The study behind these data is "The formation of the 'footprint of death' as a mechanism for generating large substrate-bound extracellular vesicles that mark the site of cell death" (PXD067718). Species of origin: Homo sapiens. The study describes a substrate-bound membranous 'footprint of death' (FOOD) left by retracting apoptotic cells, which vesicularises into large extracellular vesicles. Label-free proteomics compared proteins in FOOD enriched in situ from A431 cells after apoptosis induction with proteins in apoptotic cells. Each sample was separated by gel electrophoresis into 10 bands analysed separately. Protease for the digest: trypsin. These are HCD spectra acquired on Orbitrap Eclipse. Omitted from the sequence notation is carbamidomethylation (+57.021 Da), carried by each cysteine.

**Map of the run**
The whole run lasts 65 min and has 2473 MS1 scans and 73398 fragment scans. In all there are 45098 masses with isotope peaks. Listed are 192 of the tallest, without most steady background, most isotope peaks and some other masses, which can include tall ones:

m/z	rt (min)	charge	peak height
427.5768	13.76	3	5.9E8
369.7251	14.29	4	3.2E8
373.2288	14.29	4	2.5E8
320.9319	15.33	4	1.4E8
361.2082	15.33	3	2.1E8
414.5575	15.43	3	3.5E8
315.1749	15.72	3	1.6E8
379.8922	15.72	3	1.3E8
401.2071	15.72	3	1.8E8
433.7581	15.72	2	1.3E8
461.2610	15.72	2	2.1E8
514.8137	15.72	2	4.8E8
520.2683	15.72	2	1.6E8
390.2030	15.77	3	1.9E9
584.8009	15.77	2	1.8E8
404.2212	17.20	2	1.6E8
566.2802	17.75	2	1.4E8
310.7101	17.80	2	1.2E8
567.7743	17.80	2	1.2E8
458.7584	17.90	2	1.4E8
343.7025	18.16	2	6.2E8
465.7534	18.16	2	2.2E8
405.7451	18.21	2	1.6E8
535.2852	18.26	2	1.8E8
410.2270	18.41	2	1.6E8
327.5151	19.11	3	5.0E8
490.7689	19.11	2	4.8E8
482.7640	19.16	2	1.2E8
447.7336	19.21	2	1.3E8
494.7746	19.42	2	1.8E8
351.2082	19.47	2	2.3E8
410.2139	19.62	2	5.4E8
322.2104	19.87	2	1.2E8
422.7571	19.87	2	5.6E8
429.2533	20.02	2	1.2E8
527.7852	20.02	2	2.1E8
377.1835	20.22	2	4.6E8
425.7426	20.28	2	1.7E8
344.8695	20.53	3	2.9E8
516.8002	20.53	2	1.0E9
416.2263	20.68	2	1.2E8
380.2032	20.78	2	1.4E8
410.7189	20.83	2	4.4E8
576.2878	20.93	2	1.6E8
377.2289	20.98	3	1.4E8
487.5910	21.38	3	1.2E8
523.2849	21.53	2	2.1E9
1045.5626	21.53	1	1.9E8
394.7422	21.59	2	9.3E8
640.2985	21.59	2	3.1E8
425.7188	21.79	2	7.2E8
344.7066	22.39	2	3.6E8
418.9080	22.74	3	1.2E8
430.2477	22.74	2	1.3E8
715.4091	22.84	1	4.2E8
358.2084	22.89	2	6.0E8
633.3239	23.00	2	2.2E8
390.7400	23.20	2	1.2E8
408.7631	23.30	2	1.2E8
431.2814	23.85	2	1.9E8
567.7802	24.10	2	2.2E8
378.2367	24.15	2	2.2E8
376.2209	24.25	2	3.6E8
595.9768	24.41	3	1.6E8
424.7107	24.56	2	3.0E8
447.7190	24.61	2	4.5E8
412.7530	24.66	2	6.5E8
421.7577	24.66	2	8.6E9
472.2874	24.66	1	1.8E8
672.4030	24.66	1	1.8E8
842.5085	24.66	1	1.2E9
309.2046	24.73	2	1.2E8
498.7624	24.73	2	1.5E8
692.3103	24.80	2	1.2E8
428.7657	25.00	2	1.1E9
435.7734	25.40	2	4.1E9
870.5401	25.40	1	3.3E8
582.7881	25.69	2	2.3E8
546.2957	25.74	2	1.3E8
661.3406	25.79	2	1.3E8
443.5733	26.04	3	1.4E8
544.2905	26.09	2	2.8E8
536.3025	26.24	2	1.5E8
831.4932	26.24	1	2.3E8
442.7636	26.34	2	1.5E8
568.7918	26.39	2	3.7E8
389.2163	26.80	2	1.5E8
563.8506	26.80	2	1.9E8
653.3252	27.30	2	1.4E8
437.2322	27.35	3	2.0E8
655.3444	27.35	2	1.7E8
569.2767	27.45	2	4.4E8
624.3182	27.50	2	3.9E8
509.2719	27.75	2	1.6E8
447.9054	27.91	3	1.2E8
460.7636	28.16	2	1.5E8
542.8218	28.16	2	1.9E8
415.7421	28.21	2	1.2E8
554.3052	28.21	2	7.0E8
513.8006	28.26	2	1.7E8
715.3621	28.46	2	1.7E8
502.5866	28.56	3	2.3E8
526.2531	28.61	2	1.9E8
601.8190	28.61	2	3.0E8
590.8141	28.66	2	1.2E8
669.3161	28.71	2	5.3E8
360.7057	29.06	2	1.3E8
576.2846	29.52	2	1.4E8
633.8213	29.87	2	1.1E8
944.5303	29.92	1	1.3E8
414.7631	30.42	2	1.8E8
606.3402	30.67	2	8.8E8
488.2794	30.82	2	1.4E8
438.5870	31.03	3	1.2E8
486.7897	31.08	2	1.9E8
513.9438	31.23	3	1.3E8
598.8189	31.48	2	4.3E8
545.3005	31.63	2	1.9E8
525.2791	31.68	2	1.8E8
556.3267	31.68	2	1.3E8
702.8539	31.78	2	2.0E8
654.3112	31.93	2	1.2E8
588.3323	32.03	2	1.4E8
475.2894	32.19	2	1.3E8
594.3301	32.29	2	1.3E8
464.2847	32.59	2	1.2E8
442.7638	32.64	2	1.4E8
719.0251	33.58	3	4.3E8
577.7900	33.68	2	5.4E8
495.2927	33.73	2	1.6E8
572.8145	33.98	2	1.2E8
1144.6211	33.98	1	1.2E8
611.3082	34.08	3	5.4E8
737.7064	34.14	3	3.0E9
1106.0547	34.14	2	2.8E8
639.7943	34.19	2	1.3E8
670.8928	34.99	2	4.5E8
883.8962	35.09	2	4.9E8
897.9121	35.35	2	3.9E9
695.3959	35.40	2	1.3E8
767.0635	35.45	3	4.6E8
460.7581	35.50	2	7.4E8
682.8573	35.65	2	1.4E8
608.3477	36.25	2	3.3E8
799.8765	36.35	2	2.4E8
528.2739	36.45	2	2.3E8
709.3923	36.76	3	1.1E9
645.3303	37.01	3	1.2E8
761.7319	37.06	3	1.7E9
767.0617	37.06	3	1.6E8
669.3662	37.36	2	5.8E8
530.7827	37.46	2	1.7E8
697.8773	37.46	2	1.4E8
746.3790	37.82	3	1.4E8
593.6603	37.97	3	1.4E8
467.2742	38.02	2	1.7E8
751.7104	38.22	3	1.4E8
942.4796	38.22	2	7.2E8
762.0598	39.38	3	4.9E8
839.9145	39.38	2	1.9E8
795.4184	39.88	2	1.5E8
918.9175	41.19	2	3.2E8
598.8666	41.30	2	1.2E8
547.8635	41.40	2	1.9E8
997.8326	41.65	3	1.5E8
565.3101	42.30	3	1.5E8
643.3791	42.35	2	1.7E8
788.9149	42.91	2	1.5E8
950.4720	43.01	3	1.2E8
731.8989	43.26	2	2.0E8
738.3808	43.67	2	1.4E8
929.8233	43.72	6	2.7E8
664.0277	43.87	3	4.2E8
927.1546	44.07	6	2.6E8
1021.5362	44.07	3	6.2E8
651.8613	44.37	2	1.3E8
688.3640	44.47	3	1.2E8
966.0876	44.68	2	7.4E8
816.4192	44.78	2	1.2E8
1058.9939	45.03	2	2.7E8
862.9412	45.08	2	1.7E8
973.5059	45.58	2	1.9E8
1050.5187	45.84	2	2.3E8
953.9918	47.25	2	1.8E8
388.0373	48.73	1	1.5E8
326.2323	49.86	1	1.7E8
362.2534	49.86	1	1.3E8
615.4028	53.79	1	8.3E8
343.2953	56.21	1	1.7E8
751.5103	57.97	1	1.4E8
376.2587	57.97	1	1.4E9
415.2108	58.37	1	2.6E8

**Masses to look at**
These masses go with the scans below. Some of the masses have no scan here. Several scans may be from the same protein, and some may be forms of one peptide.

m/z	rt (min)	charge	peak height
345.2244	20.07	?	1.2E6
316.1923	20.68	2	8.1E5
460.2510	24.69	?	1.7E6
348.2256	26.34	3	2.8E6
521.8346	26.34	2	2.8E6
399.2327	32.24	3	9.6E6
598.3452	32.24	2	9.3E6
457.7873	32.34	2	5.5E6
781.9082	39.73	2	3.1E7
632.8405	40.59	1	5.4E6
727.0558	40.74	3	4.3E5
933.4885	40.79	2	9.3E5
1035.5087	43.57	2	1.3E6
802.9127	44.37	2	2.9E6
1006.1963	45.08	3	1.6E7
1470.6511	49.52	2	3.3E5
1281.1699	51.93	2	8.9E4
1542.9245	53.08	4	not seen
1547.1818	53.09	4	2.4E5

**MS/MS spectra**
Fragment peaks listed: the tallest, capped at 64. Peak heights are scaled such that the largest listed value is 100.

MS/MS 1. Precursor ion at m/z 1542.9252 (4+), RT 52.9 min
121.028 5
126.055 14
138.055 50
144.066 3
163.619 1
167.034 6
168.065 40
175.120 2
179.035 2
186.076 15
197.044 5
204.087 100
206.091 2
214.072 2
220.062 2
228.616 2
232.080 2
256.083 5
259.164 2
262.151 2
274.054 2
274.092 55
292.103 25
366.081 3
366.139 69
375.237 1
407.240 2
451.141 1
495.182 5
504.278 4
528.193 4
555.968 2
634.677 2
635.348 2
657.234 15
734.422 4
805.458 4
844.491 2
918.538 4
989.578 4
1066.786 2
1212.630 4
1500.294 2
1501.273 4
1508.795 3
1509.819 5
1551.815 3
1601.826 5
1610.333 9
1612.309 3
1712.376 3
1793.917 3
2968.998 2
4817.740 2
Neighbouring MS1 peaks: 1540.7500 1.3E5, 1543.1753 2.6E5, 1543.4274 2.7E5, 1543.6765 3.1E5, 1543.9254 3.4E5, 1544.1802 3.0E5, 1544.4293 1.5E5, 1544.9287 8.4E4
Peptide candidates:
#1 VVHAVEVALATFNAESN(HexNAc5Hex6NeuAc4)GSYLQLVEISR (prob. 0.90)
Protein: Alpha-2-HS-glycoprotein (AHSG, P12763, Bos taurus), a common contaminant
Annotated peaks:
m/z 138.055: ox HexNAc fragment
m/z 144.066: ox HexNAc fragment
m/z 168.065: ox HexNAc-2H2O
m/z 175.120: y1
m/z 186.076: ox HexNAc-H2O
m/z 204.087: ox HexNAc
m/z 262.151: y2
m/z 274.092: ox NeuAc-H2O
m/z 292.103: ox NeuAc
m/z 366.139: ox HexHexNAc
m/z 375.237: y3
m/z 407.240: b4
m/z 504.278: y4
m/z 528.193: ox Hex2HexNAc
m/z 635.348: b6
m/z 657.234: ox HexHexNAcNeuAc
m/z 734.422: b7
m/z 805.458: b8
m/z 844.491: y7
m/z 918.538: b9
m/z 989.578: b10
m/z 1508.795: Y0++
m/z 1551.815: b15
m/z 1610.333: Y1++

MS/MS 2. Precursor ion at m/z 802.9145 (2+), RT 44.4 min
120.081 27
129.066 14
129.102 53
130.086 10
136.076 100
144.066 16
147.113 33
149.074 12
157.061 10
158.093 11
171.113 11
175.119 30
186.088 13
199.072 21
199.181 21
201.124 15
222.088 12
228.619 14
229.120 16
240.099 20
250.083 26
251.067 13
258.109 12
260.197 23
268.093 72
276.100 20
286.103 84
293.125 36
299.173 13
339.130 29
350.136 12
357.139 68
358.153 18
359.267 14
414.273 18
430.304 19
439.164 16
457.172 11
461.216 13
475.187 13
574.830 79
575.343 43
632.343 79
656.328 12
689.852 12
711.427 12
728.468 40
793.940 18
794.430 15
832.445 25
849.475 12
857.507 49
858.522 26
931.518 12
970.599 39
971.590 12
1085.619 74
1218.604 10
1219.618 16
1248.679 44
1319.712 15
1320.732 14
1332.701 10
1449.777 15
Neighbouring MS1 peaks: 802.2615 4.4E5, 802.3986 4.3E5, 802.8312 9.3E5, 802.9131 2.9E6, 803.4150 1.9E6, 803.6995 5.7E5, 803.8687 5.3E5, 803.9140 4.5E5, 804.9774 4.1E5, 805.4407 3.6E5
Peptide candidates:
#1 (ac)-ENAYDLEANLAVLK (prob. 0.80)
#2 other (prob. 0.20)
Protein: Eukaryotic translation initiation factor 3 subunit K (EIF3K, Q9UBQ5), if the peptide is right
Annotated peaks:
m/z 129.102: y1-H2O
m/z 130.086: y1-NH3
m/z 136.076: imm Y
m/z 144.066: a1
m/z 147.113: y1
m/z 158.093: internal NA-CO
m/z 171.113: internal AV
m/z 186.088: internal NA
m/z 201.124: internal DL-CO
m/z 229.120: internal DL
m/z 258.109: a2
m/z 260.197: y2
m/z 268.093: b2-H2O
m/z 286.103: b2
m/z 299.173: internal ANL
m/z 339.130: b3-H2O
m/z 350.136: internal AYD
m/z 357.139: b3
m/z 359.267: y3
m/z 430.304: y4
m/z 711.427: y7-NH3
m/z 728.468: y7
m/z 857.507: y8
m/z 970.599: y9
m/z 1085.619: y10
m/z 1248.679: y11
m/z 1319.712: y12

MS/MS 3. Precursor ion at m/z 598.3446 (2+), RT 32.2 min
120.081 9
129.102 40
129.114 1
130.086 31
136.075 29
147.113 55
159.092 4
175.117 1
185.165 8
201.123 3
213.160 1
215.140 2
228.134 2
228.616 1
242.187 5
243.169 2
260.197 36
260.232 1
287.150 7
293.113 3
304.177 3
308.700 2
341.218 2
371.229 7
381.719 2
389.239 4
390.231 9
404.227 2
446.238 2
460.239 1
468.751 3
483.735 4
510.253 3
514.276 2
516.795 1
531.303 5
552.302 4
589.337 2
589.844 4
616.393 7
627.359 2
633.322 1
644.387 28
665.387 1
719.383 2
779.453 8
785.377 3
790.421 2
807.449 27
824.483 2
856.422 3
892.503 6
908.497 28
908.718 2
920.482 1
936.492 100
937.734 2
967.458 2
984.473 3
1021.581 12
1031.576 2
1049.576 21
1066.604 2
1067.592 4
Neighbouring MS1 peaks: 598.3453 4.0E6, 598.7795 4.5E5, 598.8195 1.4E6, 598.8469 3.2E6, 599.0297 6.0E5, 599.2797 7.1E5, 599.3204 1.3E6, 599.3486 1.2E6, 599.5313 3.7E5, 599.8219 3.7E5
Peptide candidates:
#1 FRLNLYELK (prob. 0.99)
Protein: Proteasome subunit beta type-3 (PSMB3, P49720)
Annotated peaks:
m/z 120.081: imm F
m/z 129.102: y1-H2O
m/z 129.114: imm R
m/z 130.086: y1-NH3
m/z 136.075: imm Y
m/z 147.113: y1
m/z 228.134: internal LN
m/z 242.187: y2-H2O
m/z 243.169: y2-NH3
m/z 260.197: y2
m/z 287.150: b2-NH3
m/z 293.113: internal YE
m/z 304.177: b2
m/z 371.229: y3-H2O
m/z 389.239: y3
m/z 404.227: b6++
m/z 460.239: b7-NH3++
m/z 468.751: b7++
m/z 514.276: b4-NH3
m/z 531.303: b4
m/z 552.302: y4
m/z 589.337: parent-H2O++
m/z 616.393: a5
m/z 627.359: b5-NH3
m/z 644.387: b5
m/z 665.387: y5
m/z 779.453: a6
m/z 790.421: b6-NH3
m/z 807.449: b6
m/z 908.497: a7
m/z 936.492: b7
m/z 1021.581: a8
m/z 1049.576: b8
Probable second peptide in the scan: LVQAFQFTDK/2 at m/z 598.82, with b2 213.160, b3 341.218, y4 510.253, y6 785.377, y7 856.422, y8 984.473

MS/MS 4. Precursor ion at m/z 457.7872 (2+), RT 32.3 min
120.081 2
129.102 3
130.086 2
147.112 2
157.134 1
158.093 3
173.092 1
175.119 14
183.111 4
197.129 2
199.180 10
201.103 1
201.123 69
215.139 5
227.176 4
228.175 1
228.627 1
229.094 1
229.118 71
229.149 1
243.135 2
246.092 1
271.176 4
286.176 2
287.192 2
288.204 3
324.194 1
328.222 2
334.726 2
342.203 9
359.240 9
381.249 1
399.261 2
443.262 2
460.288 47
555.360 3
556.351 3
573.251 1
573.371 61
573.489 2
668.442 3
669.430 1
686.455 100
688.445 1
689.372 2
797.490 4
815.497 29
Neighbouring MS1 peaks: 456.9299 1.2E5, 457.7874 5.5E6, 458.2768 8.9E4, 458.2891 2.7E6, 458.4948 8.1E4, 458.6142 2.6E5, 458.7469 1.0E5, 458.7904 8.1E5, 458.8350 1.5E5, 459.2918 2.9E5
Peptide candidates:
#1 VEILTALR (prob. 0.99)
Protein: Protein LZIC (LZIC, Q8WZA0)
Annotated peaks:
m/z 158.093: y1-NH3
m/z 173.092: internal TA
m/z 175.119: y1
m/z 197.129: internal LT-H2O
m/z 199.180: internal IL-CO
m/z 201.123: a2
m/z 215.139: internal LT
m/z 227.176: internal IL
m/z 229.118: b2
m/z 243.135: internal EI
m/z 271.176: y2-NH3
m/z 286.176: internal LTA
m/z 287.192: y5++
m/z 288.204: y2
m/z 324.194: b3-H2O
m/z 328.222: internal ILT
m/z 334.726: y6-H2O++
m/z 342.203: b3
m/z 359.240: y3
m/z 399.261: internal ILTA
m/z 443.262: y4-NH3
m/z 460.288: y4
m/z 555.360: y5-H2O
m/z 556.351: y5-NH3
m/z 573.371: y5
m/z 668.442: y6-H2O
m/z 669.430: y6-NH3
m/z 686.455: y6
m/z 797.490: y7-H2O
m/z 815.497: y7

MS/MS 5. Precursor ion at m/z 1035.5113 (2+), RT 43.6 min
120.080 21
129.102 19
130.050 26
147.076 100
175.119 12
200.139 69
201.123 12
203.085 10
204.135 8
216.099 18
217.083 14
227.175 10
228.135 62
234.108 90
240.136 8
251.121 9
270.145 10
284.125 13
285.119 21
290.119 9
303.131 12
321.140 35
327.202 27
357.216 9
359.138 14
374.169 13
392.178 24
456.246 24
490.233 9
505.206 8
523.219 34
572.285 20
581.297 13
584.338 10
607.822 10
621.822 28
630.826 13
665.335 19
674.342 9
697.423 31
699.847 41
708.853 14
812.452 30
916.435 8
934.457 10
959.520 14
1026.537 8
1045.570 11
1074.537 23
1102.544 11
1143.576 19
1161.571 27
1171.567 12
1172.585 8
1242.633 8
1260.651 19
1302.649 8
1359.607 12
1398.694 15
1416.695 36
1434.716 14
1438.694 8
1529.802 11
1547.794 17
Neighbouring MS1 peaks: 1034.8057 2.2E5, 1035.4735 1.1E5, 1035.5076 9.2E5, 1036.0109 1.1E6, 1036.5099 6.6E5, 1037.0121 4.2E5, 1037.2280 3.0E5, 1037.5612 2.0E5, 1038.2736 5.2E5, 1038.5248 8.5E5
Peptide candidates:
#1 NIVEKIDFDSVSSIMASSQ (prob. 0.99)
Protein: Eukaryotic translation initiation factor 3 subunit K (EIF3K, Q9UBQ5)
Annotated peaks:
m/z 120.080: imm F
m/z 130.050: y1-NH3
m/z 147.076: y1
m/z 200.139: a2
m/z 201.123: internal SI
m/z 203.085: internal MA
m/z 216.099: y2-H2O
m/z 217.083: y2-NH3
m/z 228.135: b2
m/z 234.108: y2
m/z 290.119: internal MAS
m/z 303.131: y3-H2O
m/z 321.140: y3
m/z 327.202: b3
m/z 357.216: internal VEK
m/z 374.169: y4-H2O
m/z 392.178: y4
m/z 456.246: b4
m/z 505.206: y5-H2O
m/z 523.219: y5
m/z 572.285: b10-H2O++
m/z 581.297: b10++
m/z 584.338: b5
m/z 621.822: b11-H2O++
m/z 630.826: b11++
m/z 665.335: b12-H2O++
m/z 674.342: b12++
m/z 697.423: b6
m/z 708.853: b13-H2O++
m/z 812.452: b7
m/z 959.520: b8
m/z 1074.537: b9
m/z 1143.576: b10-H2O
m/z 1161.571: b10
m/z 1242.633: b11-H2O
m/z 1260.651: b11
m/z 1416.695: b13-H2O
m/z 1434.716: b13
m/z 1547.794: b14

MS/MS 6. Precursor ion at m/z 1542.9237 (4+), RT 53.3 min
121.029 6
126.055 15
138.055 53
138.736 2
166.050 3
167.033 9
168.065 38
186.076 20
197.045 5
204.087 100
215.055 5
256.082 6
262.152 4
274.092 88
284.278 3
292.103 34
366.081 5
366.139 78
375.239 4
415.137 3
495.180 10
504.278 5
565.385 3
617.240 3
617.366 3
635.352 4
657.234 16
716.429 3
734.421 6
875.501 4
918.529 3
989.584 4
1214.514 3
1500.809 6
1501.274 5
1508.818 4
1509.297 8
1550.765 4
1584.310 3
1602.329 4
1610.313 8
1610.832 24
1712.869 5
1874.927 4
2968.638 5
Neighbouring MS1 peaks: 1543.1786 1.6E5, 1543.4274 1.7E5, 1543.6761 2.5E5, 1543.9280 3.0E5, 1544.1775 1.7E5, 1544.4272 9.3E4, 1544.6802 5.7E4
Peptide candidates:
#1 VVHAVEVALATFNAESN(HexNAc5Hex6NeuAc4)GSYLQLVEISR (prob. 0.90)
Protein: Alpha-2-HS-glycoprotein (AHSG, P12763, Bos taurus), a common contaminant
Annotated peaks:
m/z 138.055: ox HexNAc fragment
m/z 168.065: ox HexNAc-2H2O
m/z 186.076: ox HexNAc-H2O
m/z 204.087: ox HexNAc
m/z 262.152: y2
m/z 274.092: ox NeuAc-H2O
m/z 292.103: ox NeuAc
m/z 366.139: ox HexHexNAc
m/z 375.239: y3
m/z 504.278: y4
m/z 635.352: b6
m/z 657.234: ox HexHexNAcNeuAc
m/z 716.429: y6
m/z 734.421: b7
m/z 918.529: b9
m/z 989.584: b10
m/z 1508.818: Y0++
m/z 1610.313: Y1++

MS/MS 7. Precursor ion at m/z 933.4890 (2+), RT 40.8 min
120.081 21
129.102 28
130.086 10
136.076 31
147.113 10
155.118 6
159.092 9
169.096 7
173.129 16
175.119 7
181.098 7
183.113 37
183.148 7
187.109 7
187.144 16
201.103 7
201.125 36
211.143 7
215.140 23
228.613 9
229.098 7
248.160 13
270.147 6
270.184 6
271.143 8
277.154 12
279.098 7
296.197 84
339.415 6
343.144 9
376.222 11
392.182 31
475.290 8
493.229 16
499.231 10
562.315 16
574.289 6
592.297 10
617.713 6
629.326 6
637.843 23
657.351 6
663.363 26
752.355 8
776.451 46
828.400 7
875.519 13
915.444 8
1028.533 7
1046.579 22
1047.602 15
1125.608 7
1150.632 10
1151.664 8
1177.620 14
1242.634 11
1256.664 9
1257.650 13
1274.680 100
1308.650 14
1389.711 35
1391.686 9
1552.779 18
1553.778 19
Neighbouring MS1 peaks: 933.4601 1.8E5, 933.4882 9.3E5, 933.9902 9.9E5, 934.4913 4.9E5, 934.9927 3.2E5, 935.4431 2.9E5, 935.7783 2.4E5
Peptide candidates:
#1 VTLYDPMNGVLTSVQTK (prob. 0.99)
Protein: Isoform 4 of E3 ubiquitin-protein ligase NEDD4 (NEDD4, P46934-4)
Annotated peaks:
m/z 129.102: y1-H2O
m/z 130.086: y1-NH3
m/z 136.076: imm Y
m/z 147.113: y1
m/z 169.096: internal SV-H2O
m/z 173.129: a2
m/z 183.113: b2-H2O
m/z 187.109: internal SV
m/z 187.144: internal TL-CO
m/z 201.103: internal PM-CO
m/z 201.125: b2
m/z 215.140: internal TL
m/z 229.098: internal PM
m/z 248.160: y2
m/z 277.154: internal LY
m/z 279.098: internal YD
m/z 296.197: b3-H2O
m/z 343.144: internal PMN
m/z 376.222: y3
m/z 392.182: internal LYD
m/z 475.290: y4
m/z 493.229: internal TLYD
m/z 499.231: internal PMNGV
m/z 562.315: y5
m/z 574.289: b5-H2O
m/z 592.297: b5
m/z 629.326: y12-NH3++
m/z 637.843: y12++
m/z 663.363: y6
m/z 776.451: y7
m/z 875.519: y8
m/z 1046.579: y10
m/z 1177.620: y11
m/z 1256.664: y12-H2O
m/z 1257.650: y12-NH3
m/z 1274.680: y12
m/z 1389.711: y13
m/z 1391.686: b13
m/z 1552.779: y14
m/z 1553.778: y14 M+1

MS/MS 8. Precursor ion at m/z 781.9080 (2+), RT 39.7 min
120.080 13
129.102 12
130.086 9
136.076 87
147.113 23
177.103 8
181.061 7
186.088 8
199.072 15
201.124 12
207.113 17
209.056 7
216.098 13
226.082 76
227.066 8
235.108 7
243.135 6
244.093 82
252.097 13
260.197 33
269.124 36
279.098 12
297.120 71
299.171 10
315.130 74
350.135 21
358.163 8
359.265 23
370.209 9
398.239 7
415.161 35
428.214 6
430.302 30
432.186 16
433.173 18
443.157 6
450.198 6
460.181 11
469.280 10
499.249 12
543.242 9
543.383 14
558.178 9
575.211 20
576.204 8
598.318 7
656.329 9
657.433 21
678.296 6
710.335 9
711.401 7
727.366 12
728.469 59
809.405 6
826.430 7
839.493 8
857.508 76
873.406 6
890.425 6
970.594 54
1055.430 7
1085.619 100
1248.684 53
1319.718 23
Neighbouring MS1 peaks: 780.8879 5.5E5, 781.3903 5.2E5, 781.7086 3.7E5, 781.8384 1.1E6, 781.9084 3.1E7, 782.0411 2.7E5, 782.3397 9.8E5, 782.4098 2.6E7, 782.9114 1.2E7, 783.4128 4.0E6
Peptide candidates:
#1 ENAYDLEANLAVLK (prob. 0.99)
Protein: Eukaryotic translation initiation factor 3 subunit K (EIF3K, Q9UBQ5)
Annotated peaks:
m/z 129.102: y1-H2O
m/z 130.086: y1-NH3
m/z 136.076: imm Y
m/z 147.113: y1
m/z 186.088: internal NA
m/z 207.113: internal AY-CO
m/z 216.098: a2
m/z 226.082: b2-H2O
m/z 227.066: b2-NH3
m/z 235.108: internal AY
m/z 243.135: internal LE
m/z 244.093: b2
m/z 260.197: y2
m/z 279.098: internal YD
m/z 297.120: b3-H2O
m/z 299.171: internal ANL
m/z 315.130: b3
m/z 350.135: internal AYD
m/z 358.163: internal DLE
m/z 359.265: y3
m/z 370.209: internal ANLA
m/z 398.239: internal NLAV
m/z 428.214: internal LEAN
m/z 430.302: y4
m/z 460.181: b4-H2O
m/z 543.383: y5
m/z 575.211: b5-H2O
m/z 657.433: y6
m/z 728.469: y7
m/z 839.493: y8-H2O
m/z 857.508: y8
m/z 970.594: y9
m/z 1085.619: y10
m/z 1248.684: y11
m/z 1319.718: y12

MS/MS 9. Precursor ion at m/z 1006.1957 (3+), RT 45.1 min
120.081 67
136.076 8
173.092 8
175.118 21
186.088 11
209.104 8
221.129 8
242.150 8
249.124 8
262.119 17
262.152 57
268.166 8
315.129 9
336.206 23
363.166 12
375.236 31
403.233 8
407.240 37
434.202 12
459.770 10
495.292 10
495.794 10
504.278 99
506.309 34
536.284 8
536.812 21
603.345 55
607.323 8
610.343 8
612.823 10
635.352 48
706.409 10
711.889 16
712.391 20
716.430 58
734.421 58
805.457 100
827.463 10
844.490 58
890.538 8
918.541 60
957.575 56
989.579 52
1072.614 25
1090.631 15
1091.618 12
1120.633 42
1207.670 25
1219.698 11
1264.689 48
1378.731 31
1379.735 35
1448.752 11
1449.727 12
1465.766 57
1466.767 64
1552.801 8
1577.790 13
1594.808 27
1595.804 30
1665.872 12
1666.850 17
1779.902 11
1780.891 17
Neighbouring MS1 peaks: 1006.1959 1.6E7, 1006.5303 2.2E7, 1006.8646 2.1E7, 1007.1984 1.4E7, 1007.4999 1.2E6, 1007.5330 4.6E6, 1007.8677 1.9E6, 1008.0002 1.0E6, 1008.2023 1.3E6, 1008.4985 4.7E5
Peptide candidates:
#1 VVHAVEVALATFNAESNGSYLQLVEISR (prob. 0.99)
Protein: Alpha-2-HS-glycoprotein (AHSG, P12763, Bos taurus), a common contaminant
Annotated peaks:
m/z 120.081: imm F
m/z 136.076: imm Y
m/z 173.092: internal AT
m/z 175.118: y1
m/z 186.088: internal NA
m/z 209.104: internal HA
m/z 221.129: internal TF-CO
m/z 242.150: internal LQ
m/z 249.124: internal TF
m/z 262.119: internal FN
m/z 262.152: y2
m/z 315.129: internal NAE
m/z 336.206: b3
m/z 363.166: internal TFN
m/z 375.236: y3
m/z 403.233: b8++
m/z 407.240: b4
m/z 434.202: internal ATFN
m/z 459.770: b9++
m/z 495.292: b10++
m/z 495.794: b10++ M+1
m/z 504.278: y4
m/z 506.309: b5
m/z 536.812: b11-H2O++
m/z 603.345: y5
m/z 610.343: b12-H2O++
m/z 635.352: b6
m/z 711.889: b14++
m/z 712.391: b14++ M+1
m/z 716.430: y6
m/z 734.421: b7
m/z 805.457: b8
m/z 827.463: y7-NH3
m/z 844.490: y7
m/z 918.541: b9
m/z 957.575: y8
m/z 989.579: b10
m/z 1072.614: b11-H2O
m/z 1090.631: b11
m/z 1120.633: y9
m/z 1207.670: y10
m/z 1264.689: y11
m/z 1378.731: y12
m/z 1379.735: y12 M+1
m/z 1448.752: y13-NH3
m/z 1465.766: y13
m/z 1466.767: y13 M+1
m/z 1577.790: y14-NH3
m/z 1594.808: y14
m/z 1595.804: y14 M+1
m/z 1779.902: y16
m/z 1780.891: y16 M+1

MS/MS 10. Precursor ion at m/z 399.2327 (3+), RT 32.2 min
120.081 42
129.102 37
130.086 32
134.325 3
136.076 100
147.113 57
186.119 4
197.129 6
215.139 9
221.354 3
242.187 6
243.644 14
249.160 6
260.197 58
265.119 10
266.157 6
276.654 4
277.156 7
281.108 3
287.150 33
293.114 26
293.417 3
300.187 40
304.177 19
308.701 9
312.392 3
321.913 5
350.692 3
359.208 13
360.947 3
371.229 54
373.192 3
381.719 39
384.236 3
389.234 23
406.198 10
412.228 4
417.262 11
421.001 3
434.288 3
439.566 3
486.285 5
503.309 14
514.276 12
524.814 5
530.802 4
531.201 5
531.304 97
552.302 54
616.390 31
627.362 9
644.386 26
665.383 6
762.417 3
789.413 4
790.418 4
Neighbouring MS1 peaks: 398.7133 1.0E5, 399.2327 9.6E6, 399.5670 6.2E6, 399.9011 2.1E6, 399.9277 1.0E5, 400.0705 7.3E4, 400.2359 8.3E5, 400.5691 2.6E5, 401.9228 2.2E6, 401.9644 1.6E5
Same neutral mass as scan 3, at another charge and at about the same time. Shared peaks include scan 3's b2, b4, b5, y1, y2, y4 and y5.
Peptide candidates:
#1 FRLNLYELK (prob. 0.99)
Protein: Proteasome subunit beta type-3 (PSMB3, P49720)
Annotated peaks:
m/z 120.081: imm F
m/z 129.102: y1-H2O
m/z 130.086: y1-NH3
m/z 136.076: imm Y
m/z 147.113: y1
m/z 186.119: y3-H2O++
m/z 242.187: y2-H2O
m/z 249.160: internal LY-CO
m/z 260.197: y2
m/z 265.119: internal YE-CO
m/z 266.157: b4++
m/z 276.654: y4++
m/z 277.156: internal LY
m/z 287.150: b2-NH3
m/z 293.114: internal YE
m/z 304.177: b2
m/z 371.229: y3-H2O
m/z 384.236: internal RLN
m/z 406.198: internal LYE
m/z 417.262: b3
m/z 503.309: a4
m/z 514.276: b4-NH3
m/z 524.814: y8++
m/z 531.304: b4
m/z 552.302: y4
m/z 616.390: a5
m/z 627.362: b5-NH3
m/z 644.386: b5
m/z 665.383: y5
m/z 790.418: b6-NH3

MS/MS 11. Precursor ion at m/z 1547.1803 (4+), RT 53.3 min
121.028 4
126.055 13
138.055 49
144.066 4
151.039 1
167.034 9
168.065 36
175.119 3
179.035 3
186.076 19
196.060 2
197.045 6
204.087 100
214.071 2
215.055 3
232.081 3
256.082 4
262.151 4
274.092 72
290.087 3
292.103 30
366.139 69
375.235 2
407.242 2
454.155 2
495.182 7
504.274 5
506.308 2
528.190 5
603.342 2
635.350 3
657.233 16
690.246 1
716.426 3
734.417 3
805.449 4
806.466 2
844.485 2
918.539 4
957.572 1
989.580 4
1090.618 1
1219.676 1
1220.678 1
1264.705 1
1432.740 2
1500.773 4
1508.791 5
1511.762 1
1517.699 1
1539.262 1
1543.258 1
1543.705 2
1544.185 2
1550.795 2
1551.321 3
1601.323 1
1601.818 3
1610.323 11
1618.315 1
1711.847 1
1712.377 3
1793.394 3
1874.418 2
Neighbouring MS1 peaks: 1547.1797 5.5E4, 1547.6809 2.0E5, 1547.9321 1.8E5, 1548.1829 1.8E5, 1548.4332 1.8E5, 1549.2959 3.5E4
Peptide candidates:
#1 VVHAVEVALATFNAESNGSYLQLVEISR with an N-glycan of about 3169 Da, composition not settled (prob. 0.90)
Protein: Alpha-2-HS-glycoprotein (AHSG, P12763, Bos taurus), a common contaminant
Annotated peaks:
m/z 138.055: ox HexNAc fragment
m/z 144.066: ox HexNAc fragment
m/z 168.065: ox HexNAc-2H2O
m/z 175.119: y1
m/z 186.076: ox HexNAc-H2O
m/z 204.087: ox HexNAc
m/z 262.151: y2
m/z 274.092: ox NeuAc-H2O
m/z 292.103: ox NeuAc
m/z 366.139: ox HexHexNAc
m/z 375.235: y3
m/z 407.242: b4
m/z 504.274: y4
m/z 506.308: b5
m/z 528.190: ox Hex2HexNAc
m/z 603.342: y5
m/z 635.350: b6
m/z 657.233: ox HexHexNAcNeuAc
m/z 716.426: y6
m/z 734.417: b7
m/z 805.449: b8
m/z 844.485: y7
m/z 918.539: b9
m/z 957.572: y8
m/z 989.580: b10
m/z 1090.618: b11
m/z 1219.676: b12-H2O
m/z 1220.678: b12-H2O M+1
m/z 1264.705: y11
m/z 1508.791: Y0++
m/z 1610.323: Y1++
m/z 1711.847: Y2++

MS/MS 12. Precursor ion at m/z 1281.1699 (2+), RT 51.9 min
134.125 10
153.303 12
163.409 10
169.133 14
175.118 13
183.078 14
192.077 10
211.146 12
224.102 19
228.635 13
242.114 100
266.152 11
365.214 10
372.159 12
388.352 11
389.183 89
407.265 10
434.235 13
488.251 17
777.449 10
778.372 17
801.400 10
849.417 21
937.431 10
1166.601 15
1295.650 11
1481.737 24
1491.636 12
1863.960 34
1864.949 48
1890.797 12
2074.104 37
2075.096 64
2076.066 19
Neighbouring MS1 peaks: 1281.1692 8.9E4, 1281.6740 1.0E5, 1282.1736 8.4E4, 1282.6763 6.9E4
Peptide candidates:
#1 (ac)-AQFVPLPVSVSVEFAVAATDCIAK (prob. 0.35)
#2 other (prob. 0.65)
Protein: Alpha-2-HS-glycoprotein (AHSG, P12763, Bos taurus), a common contaminant, if the peptide is right
Annotated peaks:
m/z 211.146: internal PL
m/z 224.102: b2-H2O
m/z 242.114: b2
m/z 372.159: b3-NH3
m/z 389.183: b3
m/z 407.265: internal VPLP
m/z 488.251: b4
m/z 778.372: y7
m/z 849.417: y8
m/z 1166.601: y11
m/z 1295.650: y12
m/z 1481.737: y14
m/z 1863.960: y18
m/z 1864.949: y18 M+1
m/z 2074.104: y20
m/z 2075.096: y20 M+1

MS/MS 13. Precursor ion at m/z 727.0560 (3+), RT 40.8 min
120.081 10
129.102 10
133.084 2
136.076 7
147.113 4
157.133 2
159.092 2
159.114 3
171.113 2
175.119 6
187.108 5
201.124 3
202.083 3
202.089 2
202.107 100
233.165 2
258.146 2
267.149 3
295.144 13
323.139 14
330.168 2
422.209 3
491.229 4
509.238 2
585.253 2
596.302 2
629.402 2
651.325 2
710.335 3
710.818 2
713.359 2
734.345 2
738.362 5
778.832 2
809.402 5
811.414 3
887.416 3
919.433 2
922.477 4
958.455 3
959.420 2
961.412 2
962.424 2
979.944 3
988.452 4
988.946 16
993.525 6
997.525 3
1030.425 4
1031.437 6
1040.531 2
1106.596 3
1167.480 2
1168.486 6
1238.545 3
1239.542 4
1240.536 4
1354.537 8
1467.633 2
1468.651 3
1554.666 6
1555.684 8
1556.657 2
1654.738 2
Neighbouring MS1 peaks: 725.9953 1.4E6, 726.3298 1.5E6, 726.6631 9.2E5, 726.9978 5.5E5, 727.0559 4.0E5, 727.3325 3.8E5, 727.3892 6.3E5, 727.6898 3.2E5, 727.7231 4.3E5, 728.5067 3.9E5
Peptide candidates:
#1 VSTDLGSGDKILALASFEVEK (prob. 0.90)
Protein: Protein LZIC (LZIC, Q8WZA0)
Annotated peaks:
m/z 120.081: imm F
m/z 129.102: y1-H2O
m/z 147.113: y1
m/z 159.114: a2
m/z 187.108: b2
m/z 258.146: y2-H2O
m/z 651.325: y5
m/z 738.362: y6
m/z 809.402: y7
m/z 922.477: y8
m/z 993.525: y9
m/z 1040.531: y20++
m/z 1106.596: y10

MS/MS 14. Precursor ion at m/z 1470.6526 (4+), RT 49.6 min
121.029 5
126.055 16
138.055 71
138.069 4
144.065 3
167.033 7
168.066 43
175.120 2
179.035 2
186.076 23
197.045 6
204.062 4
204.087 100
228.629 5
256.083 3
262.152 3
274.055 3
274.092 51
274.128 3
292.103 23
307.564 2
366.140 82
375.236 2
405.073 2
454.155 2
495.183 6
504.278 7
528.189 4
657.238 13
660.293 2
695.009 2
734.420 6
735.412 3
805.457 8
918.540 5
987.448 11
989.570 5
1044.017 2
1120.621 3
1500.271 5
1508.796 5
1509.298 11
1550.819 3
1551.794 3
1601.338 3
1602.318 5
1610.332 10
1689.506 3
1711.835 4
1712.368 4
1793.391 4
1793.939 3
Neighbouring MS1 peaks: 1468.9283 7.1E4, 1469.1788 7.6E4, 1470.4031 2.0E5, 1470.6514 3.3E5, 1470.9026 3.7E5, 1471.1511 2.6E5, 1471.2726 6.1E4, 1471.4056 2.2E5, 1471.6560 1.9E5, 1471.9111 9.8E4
Peptide candidates:
#1 VVHAVEVALATFNAESN(HexNAc5Hex6NeuAc3)GSYLQLVEISR at M+2 (prob. 0.90)
Protein: Alpha-2-HS-glycoprotein (AHSG, P12763, Bos taurus), a common contaminant
Annotated peaks:
m/z 138.055: ox HexNAc fragment
m/z 144.065: ox HexNAc fragment
m/z 168.066: ox HexNAc-2H2O
m/z 175.120: y1
m/z 186.076: ox HexNAc-H2O
m/z 204.087: ox HexNAc
m/z 262.152: y2
m/z 274.092: ox NeuAc-H2O
m/z 292.103: ox NeuAc
m/z 366.140: ox HexHexNAc
m/z 375.236: y3
m/z 504.278: y4
m/z 528.189: ox Hex2HexNAc
m/z 657.238: ox HexHexNAcNeuAc
m/z 734.420: b7
m/z 805.457: b8
m/z 918.540: b9
m/z 989.570: b10
m/z 1120.621: y9
m/z 1508.796: Y0++
m/z 1509.298: Y0++ M+1
m/z 1551.794: b15
m/z 1610.332: Y1++

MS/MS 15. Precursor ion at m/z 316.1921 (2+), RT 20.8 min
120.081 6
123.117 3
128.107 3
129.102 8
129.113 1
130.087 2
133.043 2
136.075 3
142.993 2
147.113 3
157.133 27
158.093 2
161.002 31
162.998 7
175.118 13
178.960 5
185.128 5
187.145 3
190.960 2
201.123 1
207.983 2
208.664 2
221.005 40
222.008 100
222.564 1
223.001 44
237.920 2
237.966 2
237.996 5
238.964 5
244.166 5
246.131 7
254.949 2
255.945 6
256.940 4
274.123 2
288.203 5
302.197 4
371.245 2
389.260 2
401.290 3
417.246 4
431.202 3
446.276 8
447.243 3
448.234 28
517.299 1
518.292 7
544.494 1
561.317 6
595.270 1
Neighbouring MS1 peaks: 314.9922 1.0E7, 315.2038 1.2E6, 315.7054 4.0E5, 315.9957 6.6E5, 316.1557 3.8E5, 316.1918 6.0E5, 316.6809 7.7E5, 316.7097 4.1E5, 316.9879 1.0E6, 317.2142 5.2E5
Peptide candidates:
#1 LASGGVK (prob. 0.85)
#2 other (prob. 0.15)
Protein: Steryl-sulfatase (STS, P08842)
Annotated peaks:
m/z 129.102: y1-H2O
m/z 130.087: y1-NH3
m/z 147.113: y1
m/z 157.133: a2
m/z 185.128: b2
m/z 244.166: a3
m/z 518.292: y6

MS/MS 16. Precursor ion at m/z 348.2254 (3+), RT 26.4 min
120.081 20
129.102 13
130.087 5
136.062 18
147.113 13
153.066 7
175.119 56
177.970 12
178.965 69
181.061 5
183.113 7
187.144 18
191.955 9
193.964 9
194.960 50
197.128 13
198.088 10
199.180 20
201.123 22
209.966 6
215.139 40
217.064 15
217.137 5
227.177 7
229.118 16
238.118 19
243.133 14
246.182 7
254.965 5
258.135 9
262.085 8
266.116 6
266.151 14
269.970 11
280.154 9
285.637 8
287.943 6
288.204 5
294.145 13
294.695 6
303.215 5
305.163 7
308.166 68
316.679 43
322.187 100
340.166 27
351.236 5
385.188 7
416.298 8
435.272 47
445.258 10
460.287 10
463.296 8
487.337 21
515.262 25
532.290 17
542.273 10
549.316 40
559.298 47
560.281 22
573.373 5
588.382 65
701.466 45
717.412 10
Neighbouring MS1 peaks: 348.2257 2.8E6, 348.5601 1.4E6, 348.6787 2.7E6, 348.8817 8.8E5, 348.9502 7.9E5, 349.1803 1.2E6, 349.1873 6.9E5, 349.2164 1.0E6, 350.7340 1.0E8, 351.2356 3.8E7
Relative to scan 4, the neutral mass is about 128.09 Da heavier. Shared peaks include scan 4's b2. Shifted by that mass: that scan's y1 to 303.215 (y2 here), y2 to 416.298 (y3 here), y3 to 487.337 (y4 here), y4 to 588.382 (y5 here), y5 to 701.466 (y6 here).
Peptide candidates:
#1 VEILTALRK (prob. 0.99)
Protein: Protein LZIC (LZIC, Q8WZA0)
Annotated peaks:
m/z 129.102: y1-H2O
m/z 130.087: y1-NH3
m/z 147.113: y1
m/z 201.123: a2
m/z 229.118: b2
m/z 294.695: y5++
m/z 303.215: y2
m/z 351.236: y6++
m/z 416.298: y3
m/z 463.296: y8-H2O++
m/z 487.337: y4
m/z 588.382: y5
m/z 701.466: y6

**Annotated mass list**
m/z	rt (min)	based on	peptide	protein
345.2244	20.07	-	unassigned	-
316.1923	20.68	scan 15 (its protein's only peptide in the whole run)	LASGGVK	STS (rests on one peptide)
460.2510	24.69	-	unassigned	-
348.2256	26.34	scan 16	VEILTALRK	LZIC
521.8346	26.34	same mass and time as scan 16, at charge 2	VEILTALRK	LZIC
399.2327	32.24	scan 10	FRLNLYELK	PSMB3
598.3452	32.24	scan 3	FRLNLYELK	PSMB3
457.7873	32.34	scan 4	VEILTALR	LZIC
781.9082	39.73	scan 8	ENAYDLEANLAVLK	EIF3K
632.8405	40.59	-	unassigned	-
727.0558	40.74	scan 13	VSTDLGSGDKILALASFEVEK	LZIC
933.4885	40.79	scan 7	VTLYDPMNGVLTSVQTK	NEDD4
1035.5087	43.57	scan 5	NIVEKIDFDSVSSIMASSQ	EIF3K
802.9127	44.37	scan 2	(ac)-ENAYDLEANLAVLK (uncertain)	EIF3K, if the peptide is right
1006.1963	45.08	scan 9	VVHAVEVALATFNAESNGSYLQLVEISR	AHSG of Bos taurus, a contaminant
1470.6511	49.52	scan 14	VVHAVEVALATFNAESN(HexNAc5Hex6NeuAc3)GSYLQLVEISR at M+2	AHSG of Bos taurus, a contaminant
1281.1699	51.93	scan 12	(ac)-AQFVPLPVSVSVEFAVAATDCIAK (only a guess)	AHSG of Bos taurus, a contaminant, if the peptide is right
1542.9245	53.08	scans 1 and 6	VVHAVEVALATFNAESN(HexNAc5Hex6NeuAc4)GSYLQLVEISR	AHSG of Bos taurus, a contaminant
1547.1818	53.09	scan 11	VVHAVEVALATFNAESNGSYLQLVEISR carrying about 3169 Da of N-glycan of unsettled composition	AHSG of Bos taurus, a contaminant

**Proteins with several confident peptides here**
- Scans 4, 13 and 16: 3 peptides of Protein LZIC (LZIC, Q8WZA0). These scans cover residues 132-140 and 167-187 of its 190 residues.
- Scans 5 and 8: 2 peptides of Eukaryotic translation initiation factor 3 subunit K (EIF3K, Q9UBQ5). These scans cover residues 39-52 and 200-218 of its 218 residues. Scan 2 may belong here too.